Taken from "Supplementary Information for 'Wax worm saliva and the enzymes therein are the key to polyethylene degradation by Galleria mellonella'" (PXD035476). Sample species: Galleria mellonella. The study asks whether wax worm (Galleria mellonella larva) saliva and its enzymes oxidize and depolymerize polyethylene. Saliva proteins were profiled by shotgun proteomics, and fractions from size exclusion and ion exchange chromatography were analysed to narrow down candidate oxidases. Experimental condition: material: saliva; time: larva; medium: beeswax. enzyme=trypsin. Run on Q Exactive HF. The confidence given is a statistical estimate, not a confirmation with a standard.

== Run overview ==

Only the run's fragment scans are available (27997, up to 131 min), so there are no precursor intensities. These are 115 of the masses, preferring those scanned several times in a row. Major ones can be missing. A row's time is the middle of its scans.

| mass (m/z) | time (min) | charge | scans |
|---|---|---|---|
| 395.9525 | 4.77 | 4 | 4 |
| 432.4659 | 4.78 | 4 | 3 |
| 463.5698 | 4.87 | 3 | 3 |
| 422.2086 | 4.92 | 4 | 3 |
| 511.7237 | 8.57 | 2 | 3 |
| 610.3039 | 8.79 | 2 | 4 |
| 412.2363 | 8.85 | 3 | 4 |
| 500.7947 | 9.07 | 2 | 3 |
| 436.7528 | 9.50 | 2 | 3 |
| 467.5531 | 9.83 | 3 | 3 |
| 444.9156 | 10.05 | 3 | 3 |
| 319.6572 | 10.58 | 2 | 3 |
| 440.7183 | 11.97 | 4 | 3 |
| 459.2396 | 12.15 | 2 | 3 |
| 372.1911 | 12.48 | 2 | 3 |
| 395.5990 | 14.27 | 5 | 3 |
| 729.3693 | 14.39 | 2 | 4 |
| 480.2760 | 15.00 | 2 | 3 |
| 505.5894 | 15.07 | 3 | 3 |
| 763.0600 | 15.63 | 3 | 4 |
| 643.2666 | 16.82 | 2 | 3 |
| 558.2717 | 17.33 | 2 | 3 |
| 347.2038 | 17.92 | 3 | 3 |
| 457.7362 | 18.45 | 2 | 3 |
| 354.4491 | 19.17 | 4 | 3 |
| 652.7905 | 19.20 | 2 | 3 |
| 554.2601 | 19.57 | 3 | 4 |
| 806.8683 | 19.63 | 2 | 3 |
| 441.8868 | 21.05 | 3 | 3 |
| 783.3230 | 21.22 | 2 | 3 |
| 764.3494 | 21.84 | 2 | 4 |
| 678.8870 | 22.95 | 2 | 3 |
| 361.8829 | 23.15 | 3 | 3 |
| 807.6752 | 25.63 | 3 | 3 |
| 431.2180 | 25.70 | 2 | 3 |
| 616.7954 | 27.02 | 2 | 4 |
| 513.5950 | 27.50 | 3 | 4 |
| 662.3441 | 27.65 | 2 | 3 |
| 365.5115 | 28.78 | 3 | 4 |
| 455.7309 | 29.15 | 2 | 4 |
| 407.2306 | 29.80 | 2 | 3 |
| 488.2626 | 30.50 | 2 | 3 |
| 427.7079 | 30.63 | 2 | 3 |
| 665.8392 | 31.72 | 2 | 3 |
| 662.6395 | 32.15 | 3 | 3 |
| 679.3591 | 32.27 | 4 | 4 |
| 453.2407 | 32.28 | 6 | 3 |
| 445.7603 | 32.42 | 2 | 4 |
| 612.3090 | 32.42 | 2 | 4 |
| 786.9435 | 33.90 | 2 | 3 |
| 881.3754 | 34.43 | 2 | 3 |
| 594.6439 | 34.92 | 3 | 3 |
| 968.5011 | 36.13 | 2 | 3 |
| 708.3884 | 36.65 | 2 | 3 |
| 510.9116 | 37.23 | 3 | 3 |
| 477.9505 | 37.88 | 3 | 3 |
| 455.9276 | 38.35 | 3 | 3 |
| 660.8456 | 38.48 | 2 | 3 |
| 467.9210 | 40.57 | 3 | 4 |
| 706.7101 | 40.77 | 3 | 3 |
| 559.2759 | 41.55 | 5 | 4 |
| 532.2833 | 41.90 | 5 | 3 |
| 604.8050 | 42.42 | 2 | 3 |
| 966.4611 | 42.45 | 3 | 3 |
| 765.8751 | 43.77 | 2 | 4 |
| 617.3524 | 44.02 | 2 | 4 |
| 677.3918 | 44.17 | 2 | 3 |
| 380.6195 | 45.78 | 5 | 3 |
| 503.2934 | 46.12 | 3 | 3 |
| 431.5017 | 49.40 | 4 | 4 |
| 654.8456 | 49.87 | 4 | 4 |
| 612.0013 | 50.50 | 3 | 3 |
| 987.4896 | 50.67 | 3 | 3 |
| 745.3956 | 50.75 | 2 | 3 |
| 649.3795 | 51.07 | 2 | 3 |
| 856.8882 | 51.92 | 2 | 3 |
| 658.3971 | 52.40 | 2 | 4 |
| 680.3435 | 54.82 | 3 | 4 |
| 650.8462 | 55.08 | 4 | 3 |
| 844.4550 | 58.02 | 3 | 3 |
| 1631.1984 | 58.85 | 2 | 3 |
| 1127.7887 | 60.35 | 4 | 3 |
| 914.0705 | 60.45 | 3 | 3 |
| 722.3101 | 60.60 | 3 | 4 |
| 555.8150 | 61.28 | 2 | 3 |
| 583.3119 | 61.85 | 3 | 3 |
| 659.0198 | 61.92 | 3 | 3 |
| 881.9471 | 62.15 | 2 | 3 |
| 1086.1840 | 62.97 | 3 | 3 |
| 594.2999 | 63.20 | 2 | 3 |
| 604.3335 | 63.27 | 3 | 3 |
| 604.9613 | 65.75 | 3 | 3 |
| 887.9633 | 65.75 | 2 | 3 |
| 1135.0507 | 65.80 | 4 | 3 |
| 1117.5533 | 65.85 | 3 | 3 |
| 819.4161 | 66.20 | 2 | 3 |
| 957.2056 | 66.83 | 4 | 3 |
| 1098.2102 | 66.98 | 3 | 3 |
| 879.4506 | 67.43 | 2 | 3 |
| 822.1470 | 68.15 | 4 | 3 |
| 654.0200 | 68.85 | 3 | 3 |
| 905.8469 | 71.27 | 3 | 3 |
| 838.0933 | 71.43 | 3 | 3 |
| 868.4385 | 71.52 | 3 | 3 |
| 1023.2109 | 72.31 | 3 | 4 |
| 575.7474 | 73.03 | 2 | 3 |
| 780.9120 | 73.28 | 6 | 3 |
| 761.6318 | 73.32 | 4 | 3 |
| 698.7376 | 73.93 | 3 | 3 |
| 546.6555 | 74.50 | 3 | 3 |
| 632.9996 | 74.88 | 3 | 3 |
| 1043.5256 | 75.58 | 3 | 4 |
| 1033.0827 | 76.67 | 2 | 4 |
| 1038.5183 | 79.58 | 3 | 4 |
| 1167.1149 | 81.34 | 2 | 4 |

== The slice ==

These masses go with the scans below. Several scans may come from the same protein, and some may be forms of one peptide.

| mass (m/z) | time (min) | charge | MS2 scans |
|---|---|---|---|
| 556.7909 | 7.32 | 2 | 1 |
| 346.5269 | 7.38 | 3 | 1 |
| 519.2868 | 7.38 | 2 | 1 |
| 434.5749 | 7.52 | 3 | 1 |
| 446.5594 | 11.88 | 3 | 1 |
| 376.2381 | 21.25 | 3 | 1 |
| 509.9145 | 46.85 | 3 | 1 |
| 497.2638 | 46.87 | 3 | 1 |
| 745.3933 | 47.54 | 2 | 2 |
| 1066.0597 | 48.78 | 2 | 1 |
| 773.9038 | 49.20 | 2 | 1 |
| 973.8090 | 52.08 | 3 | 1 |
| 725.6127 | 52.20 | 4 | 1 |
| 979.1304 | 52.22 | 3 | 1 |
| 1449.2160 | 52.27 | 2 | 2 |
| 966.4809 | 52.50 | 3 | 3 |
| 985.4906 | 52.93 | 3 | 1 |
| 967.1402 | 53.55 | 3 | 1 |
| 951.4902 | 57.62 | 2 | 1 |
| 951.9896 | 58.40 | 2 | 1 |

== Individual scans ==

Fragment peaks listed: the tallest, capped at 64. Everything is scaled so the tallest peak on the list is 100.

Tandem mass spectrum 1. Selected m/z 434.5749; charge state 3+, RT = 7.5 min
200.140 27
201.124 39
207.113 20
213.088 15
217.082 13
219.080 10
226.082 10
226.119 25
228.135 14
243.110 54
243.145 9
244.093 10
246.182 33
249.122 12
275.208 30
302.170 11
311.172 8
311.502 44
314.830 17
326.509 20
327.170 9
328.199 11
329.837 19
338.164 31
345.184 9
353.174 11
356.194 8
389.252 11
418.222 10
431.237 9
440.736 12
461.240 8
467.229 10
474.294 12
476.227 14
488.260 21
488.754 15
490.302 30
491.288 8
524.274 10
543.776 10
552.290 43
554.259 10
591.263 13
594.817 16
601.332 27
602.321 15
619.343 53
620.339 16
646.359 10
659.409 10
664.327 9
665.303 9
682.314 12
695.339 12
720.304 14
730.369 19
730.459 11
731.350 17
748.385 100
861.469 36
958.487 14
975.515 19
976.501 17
Candidates:
1. LSENQAK[Carbamidomethyl]VEVK [about even, 40%]
2. something else [about even, 60%]
Protein: Apolipophorin isoform X1 (LOC113521068, A0A6J1X726), if the peptide is right
Annotated peaks: 246.18 -> y2, 474.29 -> y4, 659.41 -> y5, 594.82 -> y10^2, 201.12 -> b2, 554.26 -> b5-H2O, 302.17 -> a3

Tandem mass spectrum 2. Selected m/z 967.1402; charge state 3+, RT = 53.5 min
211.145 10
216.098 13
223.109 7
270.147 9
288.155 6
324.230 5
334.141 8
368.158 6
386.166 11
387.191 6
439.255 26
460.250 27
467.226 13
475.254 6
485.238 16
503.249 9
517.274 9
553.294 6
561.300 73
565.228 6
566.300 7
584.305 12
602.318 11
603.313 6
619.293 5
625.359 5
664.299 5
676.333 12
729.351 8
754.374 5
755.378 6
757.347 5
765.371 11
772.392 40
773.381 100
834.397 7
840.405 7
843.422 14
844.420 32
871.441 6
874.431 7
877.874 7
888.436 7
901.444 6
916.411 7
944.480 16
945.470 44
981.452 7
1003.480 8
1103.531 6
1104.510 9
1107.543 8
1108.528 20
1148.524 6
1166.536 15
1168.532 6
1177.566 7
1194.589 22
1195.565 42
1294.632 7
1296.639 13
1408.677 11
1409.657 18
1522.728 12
Candidates:
1. SQSTVVYSEANPLIDVSYTAPN[Deamidated]TPTSR via the M+1 peak [highly likely, 90%]
Protein: Apolipophorin isoform X1 (LOC113521068, A0A6J1X726)
Annotated peaks: 460.25 -> y4, 561.30 -> y5, 676.33 -> y6, 773.38 -> y7, 387.19 -> y7^2, 844.42 -> y8, 945.47 -> y9, 1108.53 -> y10, 1195.57 -> y11, 1294.63 -> y12, 1409.66 -> y13, 1522.73 -> y14, 216.10 -> b2, 503.25 -> b5, 602.32 -> b6, 765.37 -> b7, 981.45 -> b9, 1166.54 -> b11, 755.38 -> y7-H2O, 1177.57 -> y11-H2O, 386.17 -> b4-H2O, 485.24 -> b5-H2O, 584.31 -> b6-H2O, 834.40 -> b8-H2O, 1148.52 -> b11-H2O, 475.25 -> a5, 211.15 -> internal-PL, 270.15 -> internal-TAP, 288.16 -> internal-STV, 324.23 -> internal-PLI, 439.26 -> internal-PLID, 625.36 -> internal-PLIDVS

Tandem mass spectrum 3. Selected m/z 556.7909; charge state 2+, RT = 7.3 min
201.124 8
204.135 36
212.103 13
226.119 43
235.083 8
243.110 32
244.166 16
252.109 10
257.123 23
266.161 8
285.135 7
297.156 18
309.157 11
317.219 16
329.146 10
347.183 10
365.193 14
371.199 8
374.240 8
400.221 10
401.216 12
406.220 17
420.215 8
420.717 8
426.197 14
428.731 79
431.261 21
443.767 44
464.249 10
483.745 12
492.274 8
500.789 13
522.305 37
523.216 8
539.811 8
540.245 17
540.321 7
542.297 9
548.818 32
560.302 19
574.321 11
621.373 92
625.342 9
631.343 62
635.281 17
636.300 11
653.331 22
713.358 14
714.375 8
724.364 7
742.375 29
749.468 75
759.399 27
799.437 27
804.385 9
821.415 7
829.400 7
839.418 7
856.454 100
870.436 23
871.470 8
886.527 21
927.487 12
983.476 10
Candidates: no reliable match

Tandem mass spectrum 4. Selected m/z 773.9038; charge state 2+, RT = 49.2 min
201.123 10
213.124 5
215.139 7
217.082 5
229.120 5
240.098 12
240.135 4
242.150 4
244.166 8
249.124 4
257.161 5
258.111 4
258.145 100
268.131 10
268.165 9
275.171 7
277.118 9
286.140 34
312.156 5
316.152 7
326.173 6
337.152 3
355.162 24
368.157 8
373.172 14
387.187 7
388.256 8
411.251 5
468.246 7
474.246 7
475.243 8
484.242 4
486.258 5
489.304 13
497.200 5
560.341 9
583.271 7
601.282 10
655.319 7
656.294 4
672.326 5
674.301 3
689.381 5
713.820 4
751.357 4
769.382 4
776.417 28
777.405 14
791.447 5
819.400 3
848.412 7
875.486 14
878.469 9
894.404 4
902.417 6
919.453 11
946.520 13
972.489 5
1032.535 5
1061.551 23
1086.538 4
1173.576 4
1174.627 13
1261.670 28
Candidates:
1. [Carbamidomethyl]-DLSLDAVSEATLQK [about even, 45%]
2. D[Carbamidomethyl]LSLDAVSEATLQK [less likely, 25%]
3. something else [less likely, 30%]
Protein: Apolipophorin isoform X1 (LOC113521068, A0A6J1X726), if the peptide is right
Annotated peaks for the leading candidate: 275.17 -> y2, 388.26 -> y3, 489.30 -> y4, 560.34 -> y5, 689.38 -> y6, 776.42 -> y7, 875.49 -> y8, 946.52 -> y9, 1061.55 -> y10, 1174.63 -> y11, 1261.67 -> y12, 286.14 -> b2, 373.17 -> b3, 486.26 -> b4, 601.28 -> b5, 672.33 -> b6, 257.16 -> y2-H2O, 268.13 -> b2-H2O, 355.16 -> b3-H2O, 468.25 -> b4-H2O, 583.27 -> b5-H2O, 258.15 -> a2, 201.12 -> internal-LS, 215.14 -> internal-TL, 217.08 -> internal-SE, 229.12 -> internal-LD, 242.15 -> internal-LQ, 316.15 -> internal-SLD, 387.19 -> internal-SLDA

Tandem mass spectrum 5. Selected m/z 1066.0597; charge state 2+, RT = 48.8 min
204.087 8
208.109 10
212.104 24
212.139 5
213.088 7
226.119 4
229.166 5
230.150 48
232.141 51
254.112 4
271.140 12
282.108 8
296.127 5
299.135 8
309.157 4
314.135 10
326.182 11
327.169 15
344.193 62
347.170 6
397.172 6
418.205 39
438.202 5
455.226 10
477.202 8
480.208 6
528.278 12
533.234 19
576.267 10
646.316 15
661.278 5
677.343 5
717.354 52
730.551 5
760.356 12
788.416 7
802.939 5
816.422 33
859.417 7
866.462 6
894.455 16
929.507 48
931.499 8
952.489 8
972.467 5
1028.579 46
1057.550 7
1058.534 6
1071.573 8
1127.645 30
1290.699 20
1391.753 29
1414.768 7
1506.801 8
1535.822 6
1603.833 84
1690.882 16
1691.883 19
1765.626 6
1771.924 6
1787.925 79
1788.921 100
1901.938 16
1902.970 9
Candidates:
1. TKNPSPDTYVVLVAIDADGR [almost certain, 99%]
Protein: Apolipophorin isoform X1 (LOC113521068, A0A6J1X726)
Annotated peaks: 232.14 -> y2, 347.17 -> y3, 418.21 -> y4, 533.23 -> y5, 646.32 -> y6, 717.35 -> y7, 816.42 -> y8, 929.51 -> y9, 1028.58 -> y10, 1127.65 -> y11, 1290.70 -> y12, 1391.75 -> y13, 1603.83 -> y15, 1690.88 -> y16, 1787.93 -> y17, 894.46 -> y17^2, 230.15 -> b2, 344.19 -> b3, 528.28 -> b5, 1414.77 -> b13, 212.14 -> b2-H2O, 326.18 -> b3-H2O, 327.17 -> b3-NH3, 1057.55 -> precursor-NH3^2, 212.10 -> internal-NP, 213.09 -> internal-PD, 296.13 -> internal-PDT-H2O, 299.14 -> internal-NPS, 314.14 -> internal-PDT, 397.17 -> internal-PSPD, 477.20 -> internal-PDTY, 576.27 -> internal-PDTYV, 1691.88 -> y16 M+1, 1788.92 -> y17 M+1

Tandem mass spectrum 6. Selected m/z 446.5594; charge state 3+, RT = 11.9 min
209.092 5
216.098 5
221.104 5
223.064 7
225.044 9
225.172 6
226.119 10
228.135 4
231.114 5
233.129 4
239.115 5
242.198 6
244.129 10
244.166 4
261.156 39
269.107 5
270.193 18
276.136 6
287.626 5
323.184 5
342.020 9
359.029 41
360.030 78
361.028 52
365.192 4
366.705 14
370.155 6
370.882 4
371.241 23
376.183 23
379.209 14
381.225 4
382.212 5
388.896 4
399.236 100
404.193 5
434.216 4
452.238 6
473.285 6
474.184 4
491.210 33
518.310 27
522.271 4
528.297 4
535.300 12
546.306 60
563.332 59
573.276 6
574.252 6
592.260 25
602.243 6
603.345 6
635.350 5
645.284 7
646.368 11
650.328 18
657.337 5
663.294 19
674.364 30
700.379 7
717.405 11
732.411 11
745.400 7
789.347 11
Candidates:
1. RLEFQATN[Deamidated]DNK via the M+1 peak [highly likely, 90%]
Protein: Apolipophorin isoform X1 (LOC113521068, A0A6J1X726)
Annotated peaks: 261.16 -> y2, 376.18 -> y3, 491.21 -> y4, 592.26 -> y5, 663.29 -> y6, 270.19 -> b2, 399.24 -> b3, 546.31 -> b4, 674.36 -> b5, 745.40 -> b6, 244.13 -> y2-NH3, 474.18 -> y4-NH3, 574.25 -> y5-H2O, 287.63 -> y5-H2O^2, 645.28 -> y6-H2O, 381.23 -> b3-H2O, 382.21 -> b3-NH3, 528.30 -> b4-H2O, 657.34 -> b5-NH3, 242.20 -> a2, 371.24 -> a3, 518.31 -> a4, 646.37 -> a5, 717.41 -> a6, 276.14 -> internal-FQ

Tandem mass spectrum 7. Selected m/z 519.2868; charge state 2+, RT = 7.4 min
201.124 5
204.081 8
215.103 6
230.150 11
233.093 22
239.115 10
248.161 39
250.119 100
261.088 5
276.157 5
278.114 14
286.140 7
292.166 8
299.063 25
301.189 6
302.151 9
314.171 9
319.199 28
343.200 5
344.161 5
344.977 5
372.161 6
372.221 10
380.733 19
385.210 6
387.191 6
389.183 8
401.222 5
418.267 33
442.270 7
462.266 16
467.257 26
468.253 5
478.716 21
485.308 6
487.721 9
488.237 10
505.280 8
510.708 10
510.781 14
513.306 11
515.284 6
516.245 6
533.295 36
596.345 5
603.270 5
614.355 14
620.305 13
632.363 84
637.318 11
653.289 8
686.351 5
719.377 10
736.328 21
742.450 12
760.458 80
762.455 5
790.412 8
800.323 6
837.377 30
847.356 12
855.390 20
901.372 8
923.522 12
Candidates:
1. NYKVDVATK [almost certain, 99%]
Protein: Apolipophorin isoform X1 (LOC113521068, A0A6J1X726)
Annotated peaks: 248.16 -> y2, 319.20 -> y3, 418.27 -> y4, 533.30 -> y5, 632.36 -> y6, 760.46 -> y7, 380.73 -> y7^2, 923.52 -> y8, 462.27 -> y8^2, 278.11 -> b2, 505.28 -> b4, 620.31 -> b5, 719.38 -> b6, 790.41 -> b7, 230.15 -> y2-H2O, 301.19 -> y3-H2O, 201.12 -> y4-NH3^2, 515.28 -> y5-H2O, 614.36 -> y6-H2O, 742.45 -> y7-H2O, 372.22 -> y7-NH3^2, 261.09 -> b2-NH3, 389.18 -> b3-NH3, 250.12 -> a2, 215.10 -> internal-VD, 286.14 -> internal-DVA, 292.17 -> internal-YK, 314.17 -> internal-VDV, 343.20 -> internal-KVD, 385.21 -> internal-VDVA, 387.19 -> internal-DVAT, 442.27 -> internal-KVDV

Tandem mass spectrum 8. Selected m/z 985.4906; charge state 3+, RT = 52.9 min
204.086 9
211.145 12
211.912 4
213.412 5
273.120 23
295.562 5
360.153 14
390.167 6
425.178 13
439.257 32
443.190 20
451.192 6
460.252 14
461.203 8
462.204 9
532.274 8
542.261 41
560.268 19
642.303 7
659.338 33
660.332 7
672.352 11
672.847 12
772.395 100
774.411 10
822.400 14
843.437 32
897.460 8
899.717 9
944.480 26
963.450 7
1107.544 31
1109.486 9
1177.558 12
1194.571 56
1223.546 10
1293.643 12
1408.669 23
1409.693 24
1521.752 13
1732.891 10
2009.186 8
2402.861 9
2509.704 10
Candidates:
1. [Carbamidomethyl]-SQSTVVYSEANPLIDVSYTAPNTPTSR [more likely than not, 75%]
2. something else [less likely, 25%]
Protein: Apolipophorin isoform X1 (LOC113521068, A0A6J1X726), if the peptide is right
Annotated peaks: 460.25 -> y4, 772.40 -> y7, 843.44 -> y8, 944.48 -> y9, 1107.54 -> y10, 1194.57 -> y11, 1293.64 -> y12, 1408.67 -> y13, 1521.75 -> y14, 273.12 -> b2, 360.15 -> b3, 461.20 -> b4, 560.27 -> b5, 659.34 -> b6, 822.40 -> b7, 1223.55 -> b11, 1177.56 -> y11-NH3, 443.19 -> b4-H2O, 542.26 -> b5-H2O, 642.30 -> b6-NH3, 532.27 -> a5, 211.15 -> internal-PL, 439.26 -> internal-PLID

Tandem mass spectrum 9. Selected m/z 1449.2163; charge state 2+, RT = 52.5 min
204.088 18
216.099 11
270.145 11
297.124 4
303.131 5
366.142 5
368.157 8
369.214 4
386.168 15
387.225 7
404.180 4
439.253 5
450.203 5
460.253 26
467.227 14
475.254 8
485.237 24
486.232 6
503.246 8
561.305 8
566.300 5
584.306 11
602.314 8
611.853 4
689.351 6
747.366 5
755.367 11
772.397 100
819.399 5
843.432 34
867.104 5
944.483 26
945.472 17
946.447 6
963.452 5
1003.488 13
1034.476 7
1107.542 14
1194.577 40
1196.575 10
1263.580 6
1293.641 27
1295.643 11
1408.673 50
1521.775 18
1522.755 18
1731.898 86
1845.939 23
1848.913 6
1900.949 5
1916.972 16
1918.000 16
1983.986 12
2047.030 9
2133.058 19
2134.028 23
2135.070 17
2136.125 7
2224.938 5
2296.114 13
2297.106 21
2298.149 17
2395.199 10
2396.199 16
Candidates:
1. SQSTVVYSEANPLIDVSYTAPNTPTSR [almost certain, 99%]
Protein: Apolipophorin isoform X1 (LOC113521068, A0A6J1X726)
Annotated peaks: 460.25 -> y4, 561.31 -> y5, 772.40 -> y7, 843.43 -> y8, 944.48 -> y9, 1107.54 -> y10, 1194.58 -> y11, 1293.64 -> y12, 1408.67 -> y13, 1521.78 -> y14, 1731.90 -> y16, 1845.94 -> y17, 1916.97 -> y18, 2133.06 -> y20, 2296.11 -> y21, 2395.20 -> y22, 216.10 -> b2, 303.13 -> b3, 404.18 -> b4, 503.25 -> b5, 602.31 -> b6, 1263.58 -> b12, 755.37 -> y7-NH3, 386.17 -> b4-H2O, 485.24 -> b5-H2O, 584.31 -> b6-H2O, 747.37 -> b7-H2O, 963.45 -> b9-H2O, 1034.48 -> b10-H2O, 475.25 -> a5, 270.15 -> internal-TAP, 387.23 -> internal-STVV, 439.25 -> internal-PLID, 2297.11 -> y21 M+1, 2396.20 -> y22 M+1

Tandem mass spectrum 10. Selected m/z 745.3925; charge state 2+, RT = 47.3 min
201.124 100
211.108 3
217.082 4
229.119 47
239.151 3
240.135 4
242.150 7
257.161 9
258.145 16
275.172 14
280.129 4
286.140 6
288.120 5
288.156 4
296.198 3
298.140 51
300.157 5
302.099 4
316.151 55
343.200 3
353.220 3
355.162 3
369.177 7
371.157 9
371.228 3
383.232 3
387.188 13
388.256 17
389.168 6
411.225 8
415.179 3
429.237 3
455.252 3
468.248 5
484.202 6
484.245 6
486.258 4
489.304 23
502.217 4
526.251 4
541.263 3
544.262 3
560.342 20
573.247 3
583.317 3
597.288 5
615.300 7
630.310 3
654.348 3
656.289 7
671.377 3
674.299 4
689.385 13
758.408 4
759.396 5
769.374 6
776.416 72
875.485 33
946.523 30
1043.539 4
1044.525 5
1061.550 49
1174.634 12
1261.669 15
Candidates:
1. DLSLDAVSEATLQK [almost certain, 99%]
Protein: Apolipophorin isoform X1 (LOC113521068, A0A6J1X726)
Annotated peaks: 275.17 -> y2, 388.26 -> y3, 489.30 -> y4, 560.34 -> y5, 689.39 -> y6, 776.42 -> y7, 875.49 -> y8, 946.52 -> y9, 1061.55 -> y10, 1174.63 -> y11, 1261.67 -> y12, 229.12 -> b2, 316.15 -> b3, 429.24 -> b4, 544.26 -> b5, 615.30 -> b6, 257.16 -> y2-H2O, 258.15 -> y2-NH3, 371.23 -> y3-NH3, 671.38 -> y6-H2O, 758.41 -> y7-H2O, 759.40 -> y7-NH3, 1043.54 -> y10-H2O, 1044.53 -> y10-NH3, 211.11 -> b2-H2O, 298.14 -> b3-H2O, 411.23 -> b4-H2O, 526.25 -> b5-H2O, 597.29 -> b6-H2O, 201.12 -> a2, 288.16 -> a3, 217.08 -> internal-SE, 242.15 -> internal-LQ, 286.14 -> internal-DAV, 288.12 -> internal-SEA, 300.16 -> internal-LDA, 343.20 -> internal-TLQ, 387.19 -> internal-SLDA, 389.17 -> internal-SEAT

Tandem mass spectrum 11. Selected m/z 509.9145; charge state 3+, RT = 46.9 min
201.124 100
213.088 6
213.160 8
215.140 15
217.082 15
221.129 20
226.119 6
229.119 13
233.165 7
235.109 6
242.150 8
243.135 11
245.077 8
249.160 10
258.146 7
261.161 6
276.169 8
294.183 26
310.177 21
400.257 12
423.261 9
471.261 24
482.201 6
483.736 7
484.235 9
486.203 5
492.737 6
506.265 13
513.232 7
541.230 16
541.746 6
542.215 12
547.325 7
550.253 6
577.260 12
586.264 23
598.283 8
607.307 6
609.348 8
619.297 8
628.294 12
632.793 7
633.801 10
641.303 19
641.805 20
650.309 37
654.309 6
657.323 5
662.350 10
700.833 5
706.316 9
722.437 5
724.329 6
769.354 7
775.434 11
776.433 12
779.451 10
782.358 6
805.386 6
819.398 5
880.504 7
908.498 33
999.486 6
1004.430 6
Candidates: not identified

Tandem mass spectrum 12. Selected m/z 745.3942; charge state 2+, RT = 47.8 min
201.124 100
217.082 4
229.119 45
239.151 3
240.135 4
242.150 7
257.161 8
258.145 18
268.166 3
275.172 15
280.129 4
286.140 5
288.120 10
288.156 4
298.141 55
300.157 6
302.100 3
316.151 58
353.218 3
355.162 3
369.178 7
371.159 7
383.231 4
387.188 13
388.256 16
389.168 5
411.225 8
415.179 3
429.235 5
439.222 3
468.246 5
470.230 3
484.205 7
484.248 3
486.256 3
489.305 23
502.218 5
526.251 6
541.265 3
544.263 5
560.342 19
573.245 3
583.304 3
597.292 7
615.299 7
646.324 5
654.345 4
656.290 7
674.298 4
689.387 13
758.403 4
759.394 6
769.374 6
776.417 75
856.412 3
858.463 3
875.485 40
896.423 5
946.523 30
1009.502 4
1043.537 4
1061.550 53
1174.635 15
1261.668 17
The same precursor as scan 10. The peaks in common include that scan's y5, y6, y7, y8, y9, y10, y11 and y12.
Candidates:
1. DLSLDAVSEATLQK [almost certain, 99%]
Protein: Apolipophorin isoform X1 (LOC113521068, A0A6J1X726)
Annotated peaks: 275.17 -> y2, 388.26 -> y3, 489.31 -> y4, 560.34 -> y5, 689.39 -> y6, 776.42 -> y7, 875.49 -> y8, 946.52 -> y9, 1061.55 -> y10, 1174.64 -> y11, 1261.67 -> y12, 229.12 -> b2, 316.15 -> b3, 429.24 -> b4, 544.26 -> b5, 615.30 -> b6, 257.16 -> y2-H2O, 258.15 -> y2-NH3, 758.40 -> y7-H2O, 759.39 -> y7-NH3, 858.46 -> y8-NH3, 1043.54 -> y10-H2O, 298.14 -> b3-H2O, 411.23 -> b4-H2O, 526.25 -> b5-H2O, 597.29 -> b6-H2O, 201.12 -> a2, 288.16 -> a3, 217.08 -> internal-SE, 242.15 -> internal-LQ, 286.14 -> internal-DAV, 288.12 -> internal-SEA, 300.16 -> internal-LDA, 387.19 -> internal-SLDA, 389.17 -> internal-SEAT

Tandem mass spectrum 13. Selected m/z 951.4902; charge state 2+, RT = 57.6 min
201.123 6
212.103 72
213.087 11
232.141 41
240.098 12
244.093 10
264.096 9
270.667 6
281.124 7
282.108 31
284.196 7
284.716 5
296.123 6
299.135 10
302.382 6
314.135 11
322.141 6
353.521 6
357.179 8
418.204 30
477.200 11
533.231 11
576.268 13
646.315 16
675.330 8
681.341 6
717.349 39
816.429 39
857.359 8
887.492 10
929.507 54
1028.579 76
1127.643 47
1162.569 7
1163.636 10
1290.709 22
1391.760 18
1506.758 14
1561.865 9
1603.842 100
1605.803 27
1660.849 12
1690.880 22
Relative to scan 5, this peptide measures about 229.14 Da lighter. Shared peaks include scan 5's y8, y9, y10, y11, y12, y13, y15 and y16. Moved by the same mass: scan 5's b5 to 299.14 (b3 here).
Candidates:
1. NPSPDTYVVLVAIDADGR [almost certain, 99%]
Protein: Apolipophorin isoform X1 (LOC113521068, A0A6J1X726)
Annotated peaks: 232.14 -> y2, 418.20 -> y4, 533.23 -> y5, 646.32 -> y6, 717.35 -> y7, 816.43 -> y8, 929.51 -> y9, 1028.58 -> y10, 1127.64 -> y11, 1290.71 -> y12, 1391.76 -> y13, 1506.76 -> y14, 1603.84 -> y15, 1690.88 -> y16, 212.10 -> b2, 299.14 -> b3, 281.12 -> b3-H2O, 282.11 -> b3-NH3, 857.36 -> b8-NH3, 213.09 -> internal-PD, 244.09 -> internal-ADG, 284.20 -> internal-LVA, 296.12 -> internal-PDT-H2O, 314.14 -> internal-PDT, 477.20 -> internal-PDTY, 576.27 -> internal-PDTYV

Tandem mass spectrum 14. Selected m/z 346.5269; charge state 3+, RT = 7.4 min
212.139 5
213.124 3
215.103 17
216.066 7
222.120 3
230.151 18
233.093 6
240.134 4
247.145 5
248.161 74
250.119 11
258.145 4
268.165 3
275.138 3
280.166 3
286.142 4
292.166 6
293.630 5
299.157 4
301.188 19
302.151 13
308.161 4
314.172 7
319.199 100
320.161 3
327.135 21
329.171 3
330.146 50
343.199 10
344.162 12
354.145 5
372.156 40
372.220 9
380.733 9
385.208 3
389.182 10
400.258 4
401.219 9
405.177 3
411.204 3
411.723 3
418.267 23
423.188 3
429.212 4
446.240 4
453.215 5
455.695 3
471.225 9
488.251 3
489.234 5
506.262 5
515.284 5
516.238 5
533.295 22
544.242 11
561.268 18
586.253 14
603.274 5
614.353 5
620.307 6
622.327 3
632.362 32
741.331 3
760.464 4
The same neutral mass as scan 7, at another charge and at about the same time. Recurring here: scan 7's b5, y2, y3, y4, y5, y6, y7 and y7^2.
Candidates:
1. NYKVDVATK [almost certain, 99%]
Protein: Apolipophorin isoform X1 (LOC113521068, A0A6J1X726)
Annotated peaks: 248.16 -> y2, 319.20 -> y3, 418.27 -> y4, 533.30 -> y5, 632.36 -> y6, 760.46 -> y7, 380.73 -> y7^2, 620.31 -> b5, 230.15 -> y2-H2O, 301.19 -> y3-H2O, 400.26 -> y4-H2O, 515.28 -> y5-H2O, 258.15 -> y5-H2O^2, 614.35 -> y6-H2O, 372.22 -> y7-NH3^2, 389.18 -> b3-NH3, 488.25 -> b4-NH3, 603.27 -> b5-NH3, 250.12 -> a2, 215.10 -> internal-VD, 286.14 -> internal-DVA, 292.17 -> internal-YK, 314.17 -> internal-VDV, 343.20 -> internal-KVD, 385.21 -> internal-VDVA, 506.26 -> internal-YKVD

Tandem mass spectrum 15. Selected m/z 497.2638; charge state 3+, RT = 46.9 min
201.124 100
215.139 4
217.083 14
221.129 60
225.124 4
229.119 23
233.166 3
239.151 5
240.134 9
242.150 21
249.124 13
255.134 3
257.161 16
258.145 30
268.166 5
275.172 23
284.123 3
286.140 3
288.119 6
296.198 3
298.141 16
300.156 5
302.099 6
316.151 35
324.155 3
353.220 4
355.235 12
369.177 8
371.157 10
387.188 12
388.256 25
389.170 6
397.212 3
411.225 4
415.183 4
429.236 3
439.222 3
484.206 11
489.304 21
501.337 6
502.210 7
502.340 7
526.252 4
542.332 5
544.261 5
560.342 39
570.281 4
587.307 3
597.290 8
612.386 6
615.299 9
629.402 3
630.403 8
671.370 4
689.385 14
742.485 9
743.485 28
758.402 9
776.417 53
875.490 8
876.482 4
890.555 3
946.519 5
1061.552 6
The same neutral mass as scan 10, at another charge and at about the same time. Recurring here: that scan's y3, y4, y5, y6, y7, y8, y9 and y10.
Candidates:
1. DLSLDAVSEATLQK [almost certain, 99%]
Protein: Apolipophorin isoform X1 (LOC113521068, A0A6J1X726)
Annotated peaks: 275.17 -> y2, 388.26 -> y3, 489.30 -> y4, 560.34 -> y5, 689.39 -> y6, 776.42 -> y7, 875.49 -> y8, 946.52 -> y9, 1061.55 -> y10, 229.12 -> b2, 316.15 -> b3, 429.24 -> b4, 544.26 -> b5, 615.30 -> b6, 257.16 -> y2-H2O, 258.15 -> y2-NH3, 542.33 -> y5-H2O, 671.37 -> y6-H2O, 758.40 -> y7-H2O, 298.14 -> b3-H2O, 411.23 -> b4-H2O, 526.25 -> b5-H2O, 597.29 -> b6-H2O, 201.12 -> a2, 587.31 -> a6, 215.14 -> internal-TL, 217.08 -> internal-SE, 242.15 -> internal-LQ, 286.14 -> internal-DAV, 288.12 -> internal-SEA, 300.16 -> internal-LDA, 387.19 -> internal-SLDA, 389.17 -> internal-SEAT

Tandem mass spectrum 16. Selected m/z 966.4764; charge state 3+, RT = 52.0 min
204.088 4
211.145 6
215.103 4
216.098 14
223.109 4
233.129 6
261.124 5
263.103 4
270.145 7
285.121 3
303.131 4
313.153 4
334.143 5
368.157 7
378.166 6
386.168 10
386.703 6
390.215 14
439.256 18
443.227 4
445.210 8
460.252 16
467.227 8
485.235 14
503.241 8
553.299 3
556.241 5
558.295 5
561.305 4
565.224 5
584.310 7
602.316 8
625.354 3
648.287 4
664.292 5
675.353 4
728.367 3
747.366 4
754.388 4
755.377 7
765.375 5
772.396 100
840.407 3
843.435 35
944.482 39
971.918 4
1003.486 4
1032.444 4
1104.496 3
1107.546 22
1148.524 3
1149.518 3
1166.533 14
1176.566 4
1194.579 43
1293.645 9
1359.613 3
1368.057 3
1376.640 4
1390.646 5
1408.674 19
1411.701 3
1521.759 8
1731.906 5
The same neutral mass as scan 9, at another charge. Shared peaks include scan 9's y8, y9, y10, y11, y12, y13, y14 and y16.
Candidates:
1. SQSTVVYSEANPLIDVSYTAPNTPTSR [almost certain, 99%]
Protein: Apolipophorin isoform X1 (LOC113521068, A0A6J1X726)
Annotated peaks: 460.25 -> y4, 561.31 -> y5, 772.40 -> y7, 386.70 -> y7^2, 843.44 -> y8, 944.48 -> y9, 1107.55 -> y10, 1194.58 -> y11, 1293.65 -> y12, 1408.67 -> y13, 1521.76 -> y14, 1731.91 -> y16, 216.10 -> b2, 303.13 -> b3, 602.32 -> b6, 765.38 -> b7, 1166.53 -> b11, 443.23 -> y4-NH3, 754.39 -> y7-H2O, 755.38 -> y7-NH3, 1176.57 -> y11-H2O, 285.12 -> b3-H2O, 386.17 -> b4-H2O, 485.24 -> b5-H2O, 584.31 -> b6-H2O, 747.37 -> b7-H2O, 1148.52 -> b11-H2O, 1149.52 -> b11-NH3, 211.15 -> internal-PL, 215.10 -> internal-DV, 270.15 -> internal-TAP, 313.15 -> internal-PNT, 439.26 -> internal-PLID, 625.35 -> internal-PLIDVS

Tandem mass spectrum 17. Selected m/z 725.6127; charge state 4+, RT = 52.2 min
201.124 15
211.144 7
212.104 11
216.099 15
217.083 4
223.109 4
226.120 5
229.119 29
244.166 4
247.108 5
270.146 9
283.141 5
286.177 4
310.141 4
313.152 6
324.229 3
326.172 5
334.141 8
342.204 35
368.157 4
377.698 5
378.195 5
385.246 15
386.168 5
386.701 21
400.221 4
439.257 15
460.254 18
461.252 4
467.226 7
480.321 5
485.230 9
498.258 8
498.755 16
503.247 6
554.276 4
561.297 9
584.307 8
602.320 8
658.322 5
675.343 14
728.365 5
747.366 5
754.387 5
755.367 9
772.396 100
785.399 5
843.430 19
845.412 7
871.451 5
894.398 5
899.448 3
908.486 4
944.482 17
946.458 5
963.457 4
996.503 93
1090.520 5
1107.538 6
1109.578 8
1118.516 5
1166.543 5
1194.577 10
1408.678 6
Candidates:
1. SQSTVVYSEANPLIDVSYTAPNTPTSR via the M+2 peak [almost certain, 98%]
Protein: Apolipophorin isoform X1 (LOC113521068, A0A6J1X726)
Annotated peaks: 460.25 -> y4, 561.30 -> y5, 675.34 -> y6, 772.40 -> y7, 386.70 -> y7^2, 843.43 -> y8, 944.48 -> y9, 1107.54 -> y10, 554.28 -> y10^2, 1194.58 -> y11, 1408.68 -> y13, 216.10 -> b2, 503.25 -> b5, 602.32 -> b6, 1166.54 -> b11, 658.32 -> y6-NH3, 754.39 -> y7-H2O, 755.37 -> y7-NH3, 377.70 -> y7-H2O^2, 1090.52 -> y10-NH3, 386.17 -> b4-H2O, 485.23 -> b5-H2O, 584.31 -> b6-H2O, 747.37 -> b7-H2O, 201.12 -> internal-TV, 211.14 -> internal-PL, 212.10 -> internal-NP, 217.08 -> internal-SE, 229.12 -> internal-ID, 270.15 -> internal-TAP, 283.14 -> internal-ANP, 313.15 -> internal-PNT, 324.23 -> internal-PLI, 342.20 -> internal-LID, 439.26 -> internal-PLID

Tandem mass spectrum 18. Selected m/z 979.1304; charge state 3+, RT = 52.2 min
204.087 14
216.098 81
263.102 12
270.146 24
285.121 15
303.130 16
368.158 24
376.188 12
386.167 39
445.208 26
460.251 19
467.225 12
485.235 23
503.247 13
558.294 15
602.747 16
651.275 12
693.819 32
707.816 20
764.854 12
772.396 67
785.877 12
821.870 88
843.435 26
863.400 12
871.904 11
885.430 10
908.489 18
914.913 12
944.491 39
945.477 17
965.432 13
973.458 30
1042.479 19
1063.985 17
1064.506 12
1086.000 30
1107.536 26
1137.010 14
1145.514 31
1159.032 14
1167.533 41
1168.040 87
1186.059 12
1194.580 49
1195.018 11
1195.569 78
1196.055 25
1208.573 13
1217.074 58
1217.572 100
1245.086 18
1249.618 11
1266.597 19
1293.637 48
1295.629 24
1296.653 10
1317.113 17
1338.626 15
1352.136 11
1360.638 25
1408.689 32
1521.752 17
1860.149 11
Relative to scan 9, the neutral mass is about 37.95 Da heavier. Shared peaks include scan 9's y7, y8, y9, y10, y11, y12, y13 and y14.
Candidates:
1. SQSTVVYSEANPLIDVSYTAPNTPTSR with a calcium ion in place of two protons (+37.947 Da) (unlocalised) [highly likely, 90%]
Protein: Apolipophorin isoform X1 (LOC113521068, A0A6J1X726)
Annotated peaks: 460.25 -> y4, 772.40 -> y7, 843.44 -> y8, 944.49 -> y9, 1107.54 -> y10, 1194.58 -> y11, 1293.64 -> y12, 1408.69 -> y13, 1521.75 -> y14, 1042.48 -> y19^2, 1086.00 -> y20^2, 1167.53 -> y21^2, 1217.07 -> y22^2, 1266.60 -> y23^2, 1317.11 -> y24^2, 1360.64 -> y25^2, 216.10 -> b2, 303.13 -> b3, 503.25 -> b5, 1159.03 -> y21-NH3^2, 1352.14 -> y25-NH3^2, 285.12 -> b3-H2O, 386.17 -> b4-H2O, 485.24 -> b5-H2O, 973.46 -> precursor-NH3^3, 270.15 -> internal-TAP, 1168.04 -> y21^2 M+1, 1217.57 -> y22^2 M+1

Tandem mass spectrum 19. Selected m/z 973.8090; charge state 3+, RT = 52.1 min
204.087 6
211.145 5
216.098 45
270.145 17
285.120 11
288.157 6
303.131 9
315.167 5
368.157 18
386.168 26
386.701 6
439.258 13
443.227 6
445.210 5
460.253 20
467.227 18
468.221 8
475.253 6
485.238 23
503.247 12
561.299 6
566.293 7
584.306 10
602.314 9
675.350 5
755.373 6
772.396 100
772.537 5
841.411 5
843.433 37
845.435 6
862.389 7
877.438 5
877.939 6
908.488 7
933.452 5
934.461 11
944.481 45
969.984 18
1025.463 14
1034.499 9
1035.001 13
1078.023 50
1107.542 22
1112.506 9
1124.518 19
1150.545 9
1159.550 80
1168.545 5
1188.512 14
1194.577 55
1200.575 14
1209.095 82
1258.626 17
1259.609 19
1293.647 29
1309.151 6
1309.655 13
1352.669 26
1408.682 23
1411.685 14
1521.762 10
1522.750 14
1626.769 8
Candidates: no confident match

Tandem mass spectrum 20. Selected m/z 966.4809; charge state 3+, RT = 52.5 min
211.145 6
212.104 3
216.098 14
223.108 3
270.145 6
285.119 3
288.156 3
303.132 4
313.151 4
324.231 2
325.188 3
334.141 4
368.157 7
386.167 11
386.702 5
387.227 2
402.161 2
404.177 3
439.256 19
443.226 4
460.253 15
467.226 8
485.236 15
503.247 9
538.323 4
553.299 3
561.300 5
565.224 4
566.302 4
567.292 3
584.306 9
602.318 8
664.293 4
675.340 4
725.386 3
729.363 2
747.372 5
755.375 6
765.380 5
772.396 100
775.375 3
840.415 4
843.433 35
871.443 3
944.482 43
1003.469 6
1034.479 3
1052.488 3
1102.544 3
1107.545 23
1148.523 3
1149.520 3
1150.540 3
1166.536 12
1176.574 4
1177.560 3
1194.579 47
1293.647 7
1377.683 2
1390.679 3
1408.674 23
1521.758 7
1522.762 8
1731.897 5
The same neutral mass as scan 9, at another charge and at about the same time. Recurring here: scan 9's y8, y9, y10, y11, y12, y13, y14 and y16.
Candidates:
1. SQSTVVYSEANPLIDVSYTAPNTPTSR [almost certain, 99%]
Protein: Apolipophorin isoform X1 (LOC113521068, A0A6J1X726)
Annotated peaks: 460.25 -> y4, 561.30 -> y5, 675.34 -> y6, 772.40 -> y7, 386.70 -> y7^2, 843.43 -> y8, 944.48 -> y9, 1107.55 -> y10, 1194.58 -> y11, 1293.65 -> y12, 1408.67 -> y13, 1521.76 -> y14, 1731.90 -> y16, 216.10 -> b2, 303.13 -> b3, 404.18 -> b4, 503.25 -> b5, 602.32 -> b6, 765.38 -> b7, 1052.49 -> b10, 1166.54 -> b11, 443.23 -> y4-NH3, 755.38 -> y7-NH3, 1176.57 -> y11-H2O, 1177.56 -> y11-NH3, 285.12 -> b3-H2O, 386.17 -> b4-H2O, 485.24 -> b5-H2O, 584.31 -> b6-H2O, 747.37 -> b7-H2O, 1034.48 -> b10-H2O, 1148.52 -> b11-H2O, 211.15 -> internal-PL, 212.10 -> internal-NP, 270.15 -> internal-TAP, 288.16 -> internal-STV, 313.15 -> internal-PNT, 324.23 -> internal-PLI, 325.19 -> internal-NPL, 387.23 -> internal-STVV, 402.16 -> internal-SEAN, 439.26 -> internal-PLID, 538.32 -> internal-PLIDV, 1149.52 -> b11-H2O M+1, 1522.76 -> y14 M+1

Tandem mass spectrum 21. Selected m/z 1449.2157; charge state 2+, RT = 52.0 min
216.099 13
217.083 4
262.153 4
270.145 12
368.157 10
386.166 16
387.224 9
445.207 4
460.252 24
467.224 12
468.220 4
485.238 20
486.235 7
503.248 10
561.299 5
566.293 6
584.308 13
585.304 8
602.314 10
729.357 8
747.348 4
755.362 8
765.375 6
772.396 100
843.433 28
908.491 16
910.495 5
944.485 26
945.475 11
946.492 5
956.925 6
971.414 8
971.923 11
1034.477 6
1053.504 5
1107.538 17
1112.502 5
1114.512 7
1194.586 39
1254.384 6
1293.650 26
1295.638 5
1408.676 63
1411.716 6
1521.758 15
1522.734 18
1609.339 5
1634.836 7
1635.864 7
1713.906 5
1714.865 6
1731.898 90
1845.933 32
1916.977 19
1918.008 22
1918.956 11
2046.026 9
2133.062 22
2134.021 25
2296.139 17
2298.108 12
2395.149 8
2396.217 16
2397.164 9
The same precursor as scan 9. Shared peaks include that scan's y13, y14, y16, y17, y18, y20, y21 and y22.
Candidates:
1. SQSTVVYSEANPLIDVSYTAPNTPTSR [almost certain, 99%]
Protein: Apolipophorin isoform X1 (LOC113521068, A0A6J1X726)
Annotated peaks: 262.15 -> y2, 460.25 -> y4, 561.30 -> y5, 772.40 -> y7, 843.43 -> y8, 944.49 -> y9, 1107.54 -> y10, 1194.59 -> y11, 1293.65 -> y12, 1408.68 -> y13, 1521.76 -> y14, 1634.84 -> y15, 1731.90 -> y16, 1845.93 -> y17, 1916.98 -> y18, 2046.03 -> y19, 2133.06 -> y20, 2296.14 -> y21, 2395.15 -> y22, 216.10 -> b2, 503.25 -> b5, 602.31 -> b6, 765.38 -> b7, 755.36 -> y7-NH3, 1713.91 -> y16-H2O, 1714.87 -> y16-NH3, 386.17 -> b4-H2O, 485.24 -> b5-H2O, 584.31 -> b6-H2O, 1034.48 -> b10-H2O, 217.08 -> internal-SE, 270.15 -> internal-TAP, 387.22 -> internal-STVV

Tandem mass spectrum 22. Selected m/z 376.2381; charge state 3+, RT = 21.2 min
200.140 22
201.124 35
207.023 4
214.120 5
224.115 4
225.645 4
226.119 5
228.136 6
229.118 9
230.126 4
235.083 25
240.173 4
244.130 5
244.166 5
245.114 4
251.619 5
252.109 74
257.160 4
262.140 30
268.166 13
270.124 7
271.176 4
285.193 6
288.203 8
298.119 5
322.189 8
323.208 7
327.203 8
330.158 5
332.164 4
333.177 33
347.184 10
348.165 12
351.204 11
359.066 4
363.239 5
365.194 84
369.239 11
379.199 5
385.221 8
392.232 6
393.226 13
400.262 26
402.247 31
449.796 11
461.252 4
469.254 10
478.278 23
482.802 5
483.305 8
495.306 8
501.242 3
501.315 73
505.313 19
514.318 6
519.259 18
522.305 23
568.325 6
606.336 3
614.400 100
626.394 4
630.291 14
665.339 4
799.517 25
Candidates:
1. VEVK[Carbamidomethyl]IVNIR [highly likely, 90%]
Protein: Apolipophorin isoform X1 (LOC113521068, A0A6J1X726)
Annotated peaks: 288.20 -> y2, 402.25 -> y3, 501.32 -> y4, 614.40 -> y5, 799.52 -> y6, 400.26 -> y6^2, 449.80 -> y7^2, 514.32 -> y8^2, 229.12 -> b2, 626.39 -> b5, 271.18 -> y2-NH3, 385.22 -> y3-NH3, 483.31 -> y4-H2O, 505.31 -> y8-H2O^2, 201.12 -> a2, 327.20 -> internal-IVN

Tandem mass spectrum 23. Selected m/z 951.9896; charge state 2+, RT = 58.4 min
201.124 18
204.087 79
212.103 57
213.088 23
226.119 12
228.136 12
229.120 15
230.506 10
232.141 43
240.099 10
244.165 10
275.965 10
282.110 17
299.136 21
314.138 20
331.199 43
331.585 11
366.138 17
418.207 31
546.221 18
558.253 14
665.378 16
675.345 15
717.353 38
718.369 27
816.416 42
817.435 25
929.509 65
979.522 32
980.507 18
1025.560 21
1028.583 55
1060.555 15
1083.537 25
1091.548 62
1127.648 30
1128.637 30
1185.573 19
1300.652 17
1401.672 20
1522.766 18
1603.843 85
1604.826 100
Candidates:
1. NPSPDTYVVLVAIDADGR via the M+1 peak [almost certain, 99%]
Protein: Apolipophorin isoform X1 (LOC113521068, A0A6J1X726)
Annotated peaks: 232.14 -> y2, 418.21 -> y4, 717.35 -> y7, 816.42 -> y8, 929.51 -> y9, 1028.58 -> y10, 1127.65 -> y11, 1603.84 -> y15, 212.10 -> b2, 299.14 -> b3, 282.11 -> b3-NH3, 314.14 -> internal-PDT

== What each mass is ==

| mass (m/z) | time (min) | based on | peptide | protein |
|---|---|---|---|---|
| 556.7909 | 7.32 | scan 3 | unlabelled | - |
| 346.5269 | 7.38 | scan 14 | NYKVDVATK | Apolipophorin isoform X1 (A0A6J1X726) |
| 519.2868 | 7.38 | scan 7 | NYKVDVATK | Apolipophorin isoform X1 (A0A6J1X726) |
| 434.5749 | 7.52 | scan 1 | LSENQAK[Carbamidomethyl]VEVK (only a guess) | Apolipophorin isoform X1 (A0A6J1X726), if the peptide is right |
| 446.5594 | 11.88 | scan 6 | RLEFQATN[Deamidated]DNK via the M+1 peak | Apolipophorin isoform X1 (A0A6J1X726) |
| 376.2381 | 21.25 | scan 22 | VEVK[Carbamidomethyl]IVNIR | Apolipophorin isoform X1 (A0A6J1X726) |
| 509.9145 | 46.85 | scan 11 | unlabelled | - |
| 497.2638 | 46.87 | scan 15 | DLSLDAVSEATLQK | Apolipophorin isoform X1 (A0A6J1X726) |
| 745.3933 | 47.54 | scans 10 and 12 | DLSLDAVSEATLQK | Apolipophorin isoform X1 (A0A6J1X726) |
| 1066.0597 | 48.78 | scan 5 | TKNPSPDTYVVLVAIDADGR | Apolipophorin isoform X1 (A0A6J1X726) |
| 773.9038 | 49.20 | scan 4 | [Carbamidomethyl]-DLSLDAVSEATLQK (only a guess) | Apolipophorin isoform X1 (A0A6J1X726), if the peptide is right |
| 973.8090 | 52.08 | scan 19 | unlabelled | - |
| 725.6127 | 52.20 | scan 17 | SQSTVVYSEANPLIDVSYTAPNTPTSR via the M+2 peak | Apolipophorin isoform X1 (A0A6J1X726) |
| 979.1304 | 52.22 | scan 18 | SQSTVVYSEANPLIDVSYTAPNTPTSR and a calcium ion in place of two protons (+37.947 Da), position not fixed by the fragments | Apolipophorin isoform X1 (A0A6J1X726) |
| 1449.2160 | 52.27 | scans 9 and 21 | SQSTVVYSEANPLIDVSYTAPNTPTSR | Apolipophorin isoform X1 (A0A6J1X726) |
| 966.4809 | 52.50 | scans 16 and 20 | SQSTVVYSEANPLIDVSYTAPNTPTSR | Apolipophorin isoform X1 (A0A6J1X726) |
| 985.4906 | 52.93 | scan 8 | [Carbamidomethyl]-SQSTVVYSEANPLIDVSYTAPNTPTSR (uncertain) | Apolipophorin isoform X1 (A0A6J1X726), if the peptide is right |
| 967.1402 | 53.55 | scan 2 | SQSTVVYSEANPLIDVSYTAPN[Deamidated]TPTSR via the M+1 peak | Apolipophorin isoform X1 (A0A6J1X726) |
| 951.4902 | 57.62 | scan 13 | NPSPDTYVVLVAIDADGR | Apolipophorin isoform X1 (A0A6J1X726) |
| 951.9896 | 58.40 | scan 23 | NPSPDTYVVLVAIDADGR via the M+1 peak | Apolipophorin isoform X1 (A0A6J1X726) |

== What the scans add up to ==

- Scans 2, 5, 6, 7, 9, 10, 12, 13, 14, 15, 16, 17, 18, 20, 21, 22 and 23: 7 peptides of Apolipophorin isoform X1 (LOC113521068, A0A6J1X726). These scans cover residues 1839-1858, 1862-1888, 1903-1925, 1943-1951 and 1959-1969 of its 3305 residues. Scans 1, 4 and 8 may belong here too.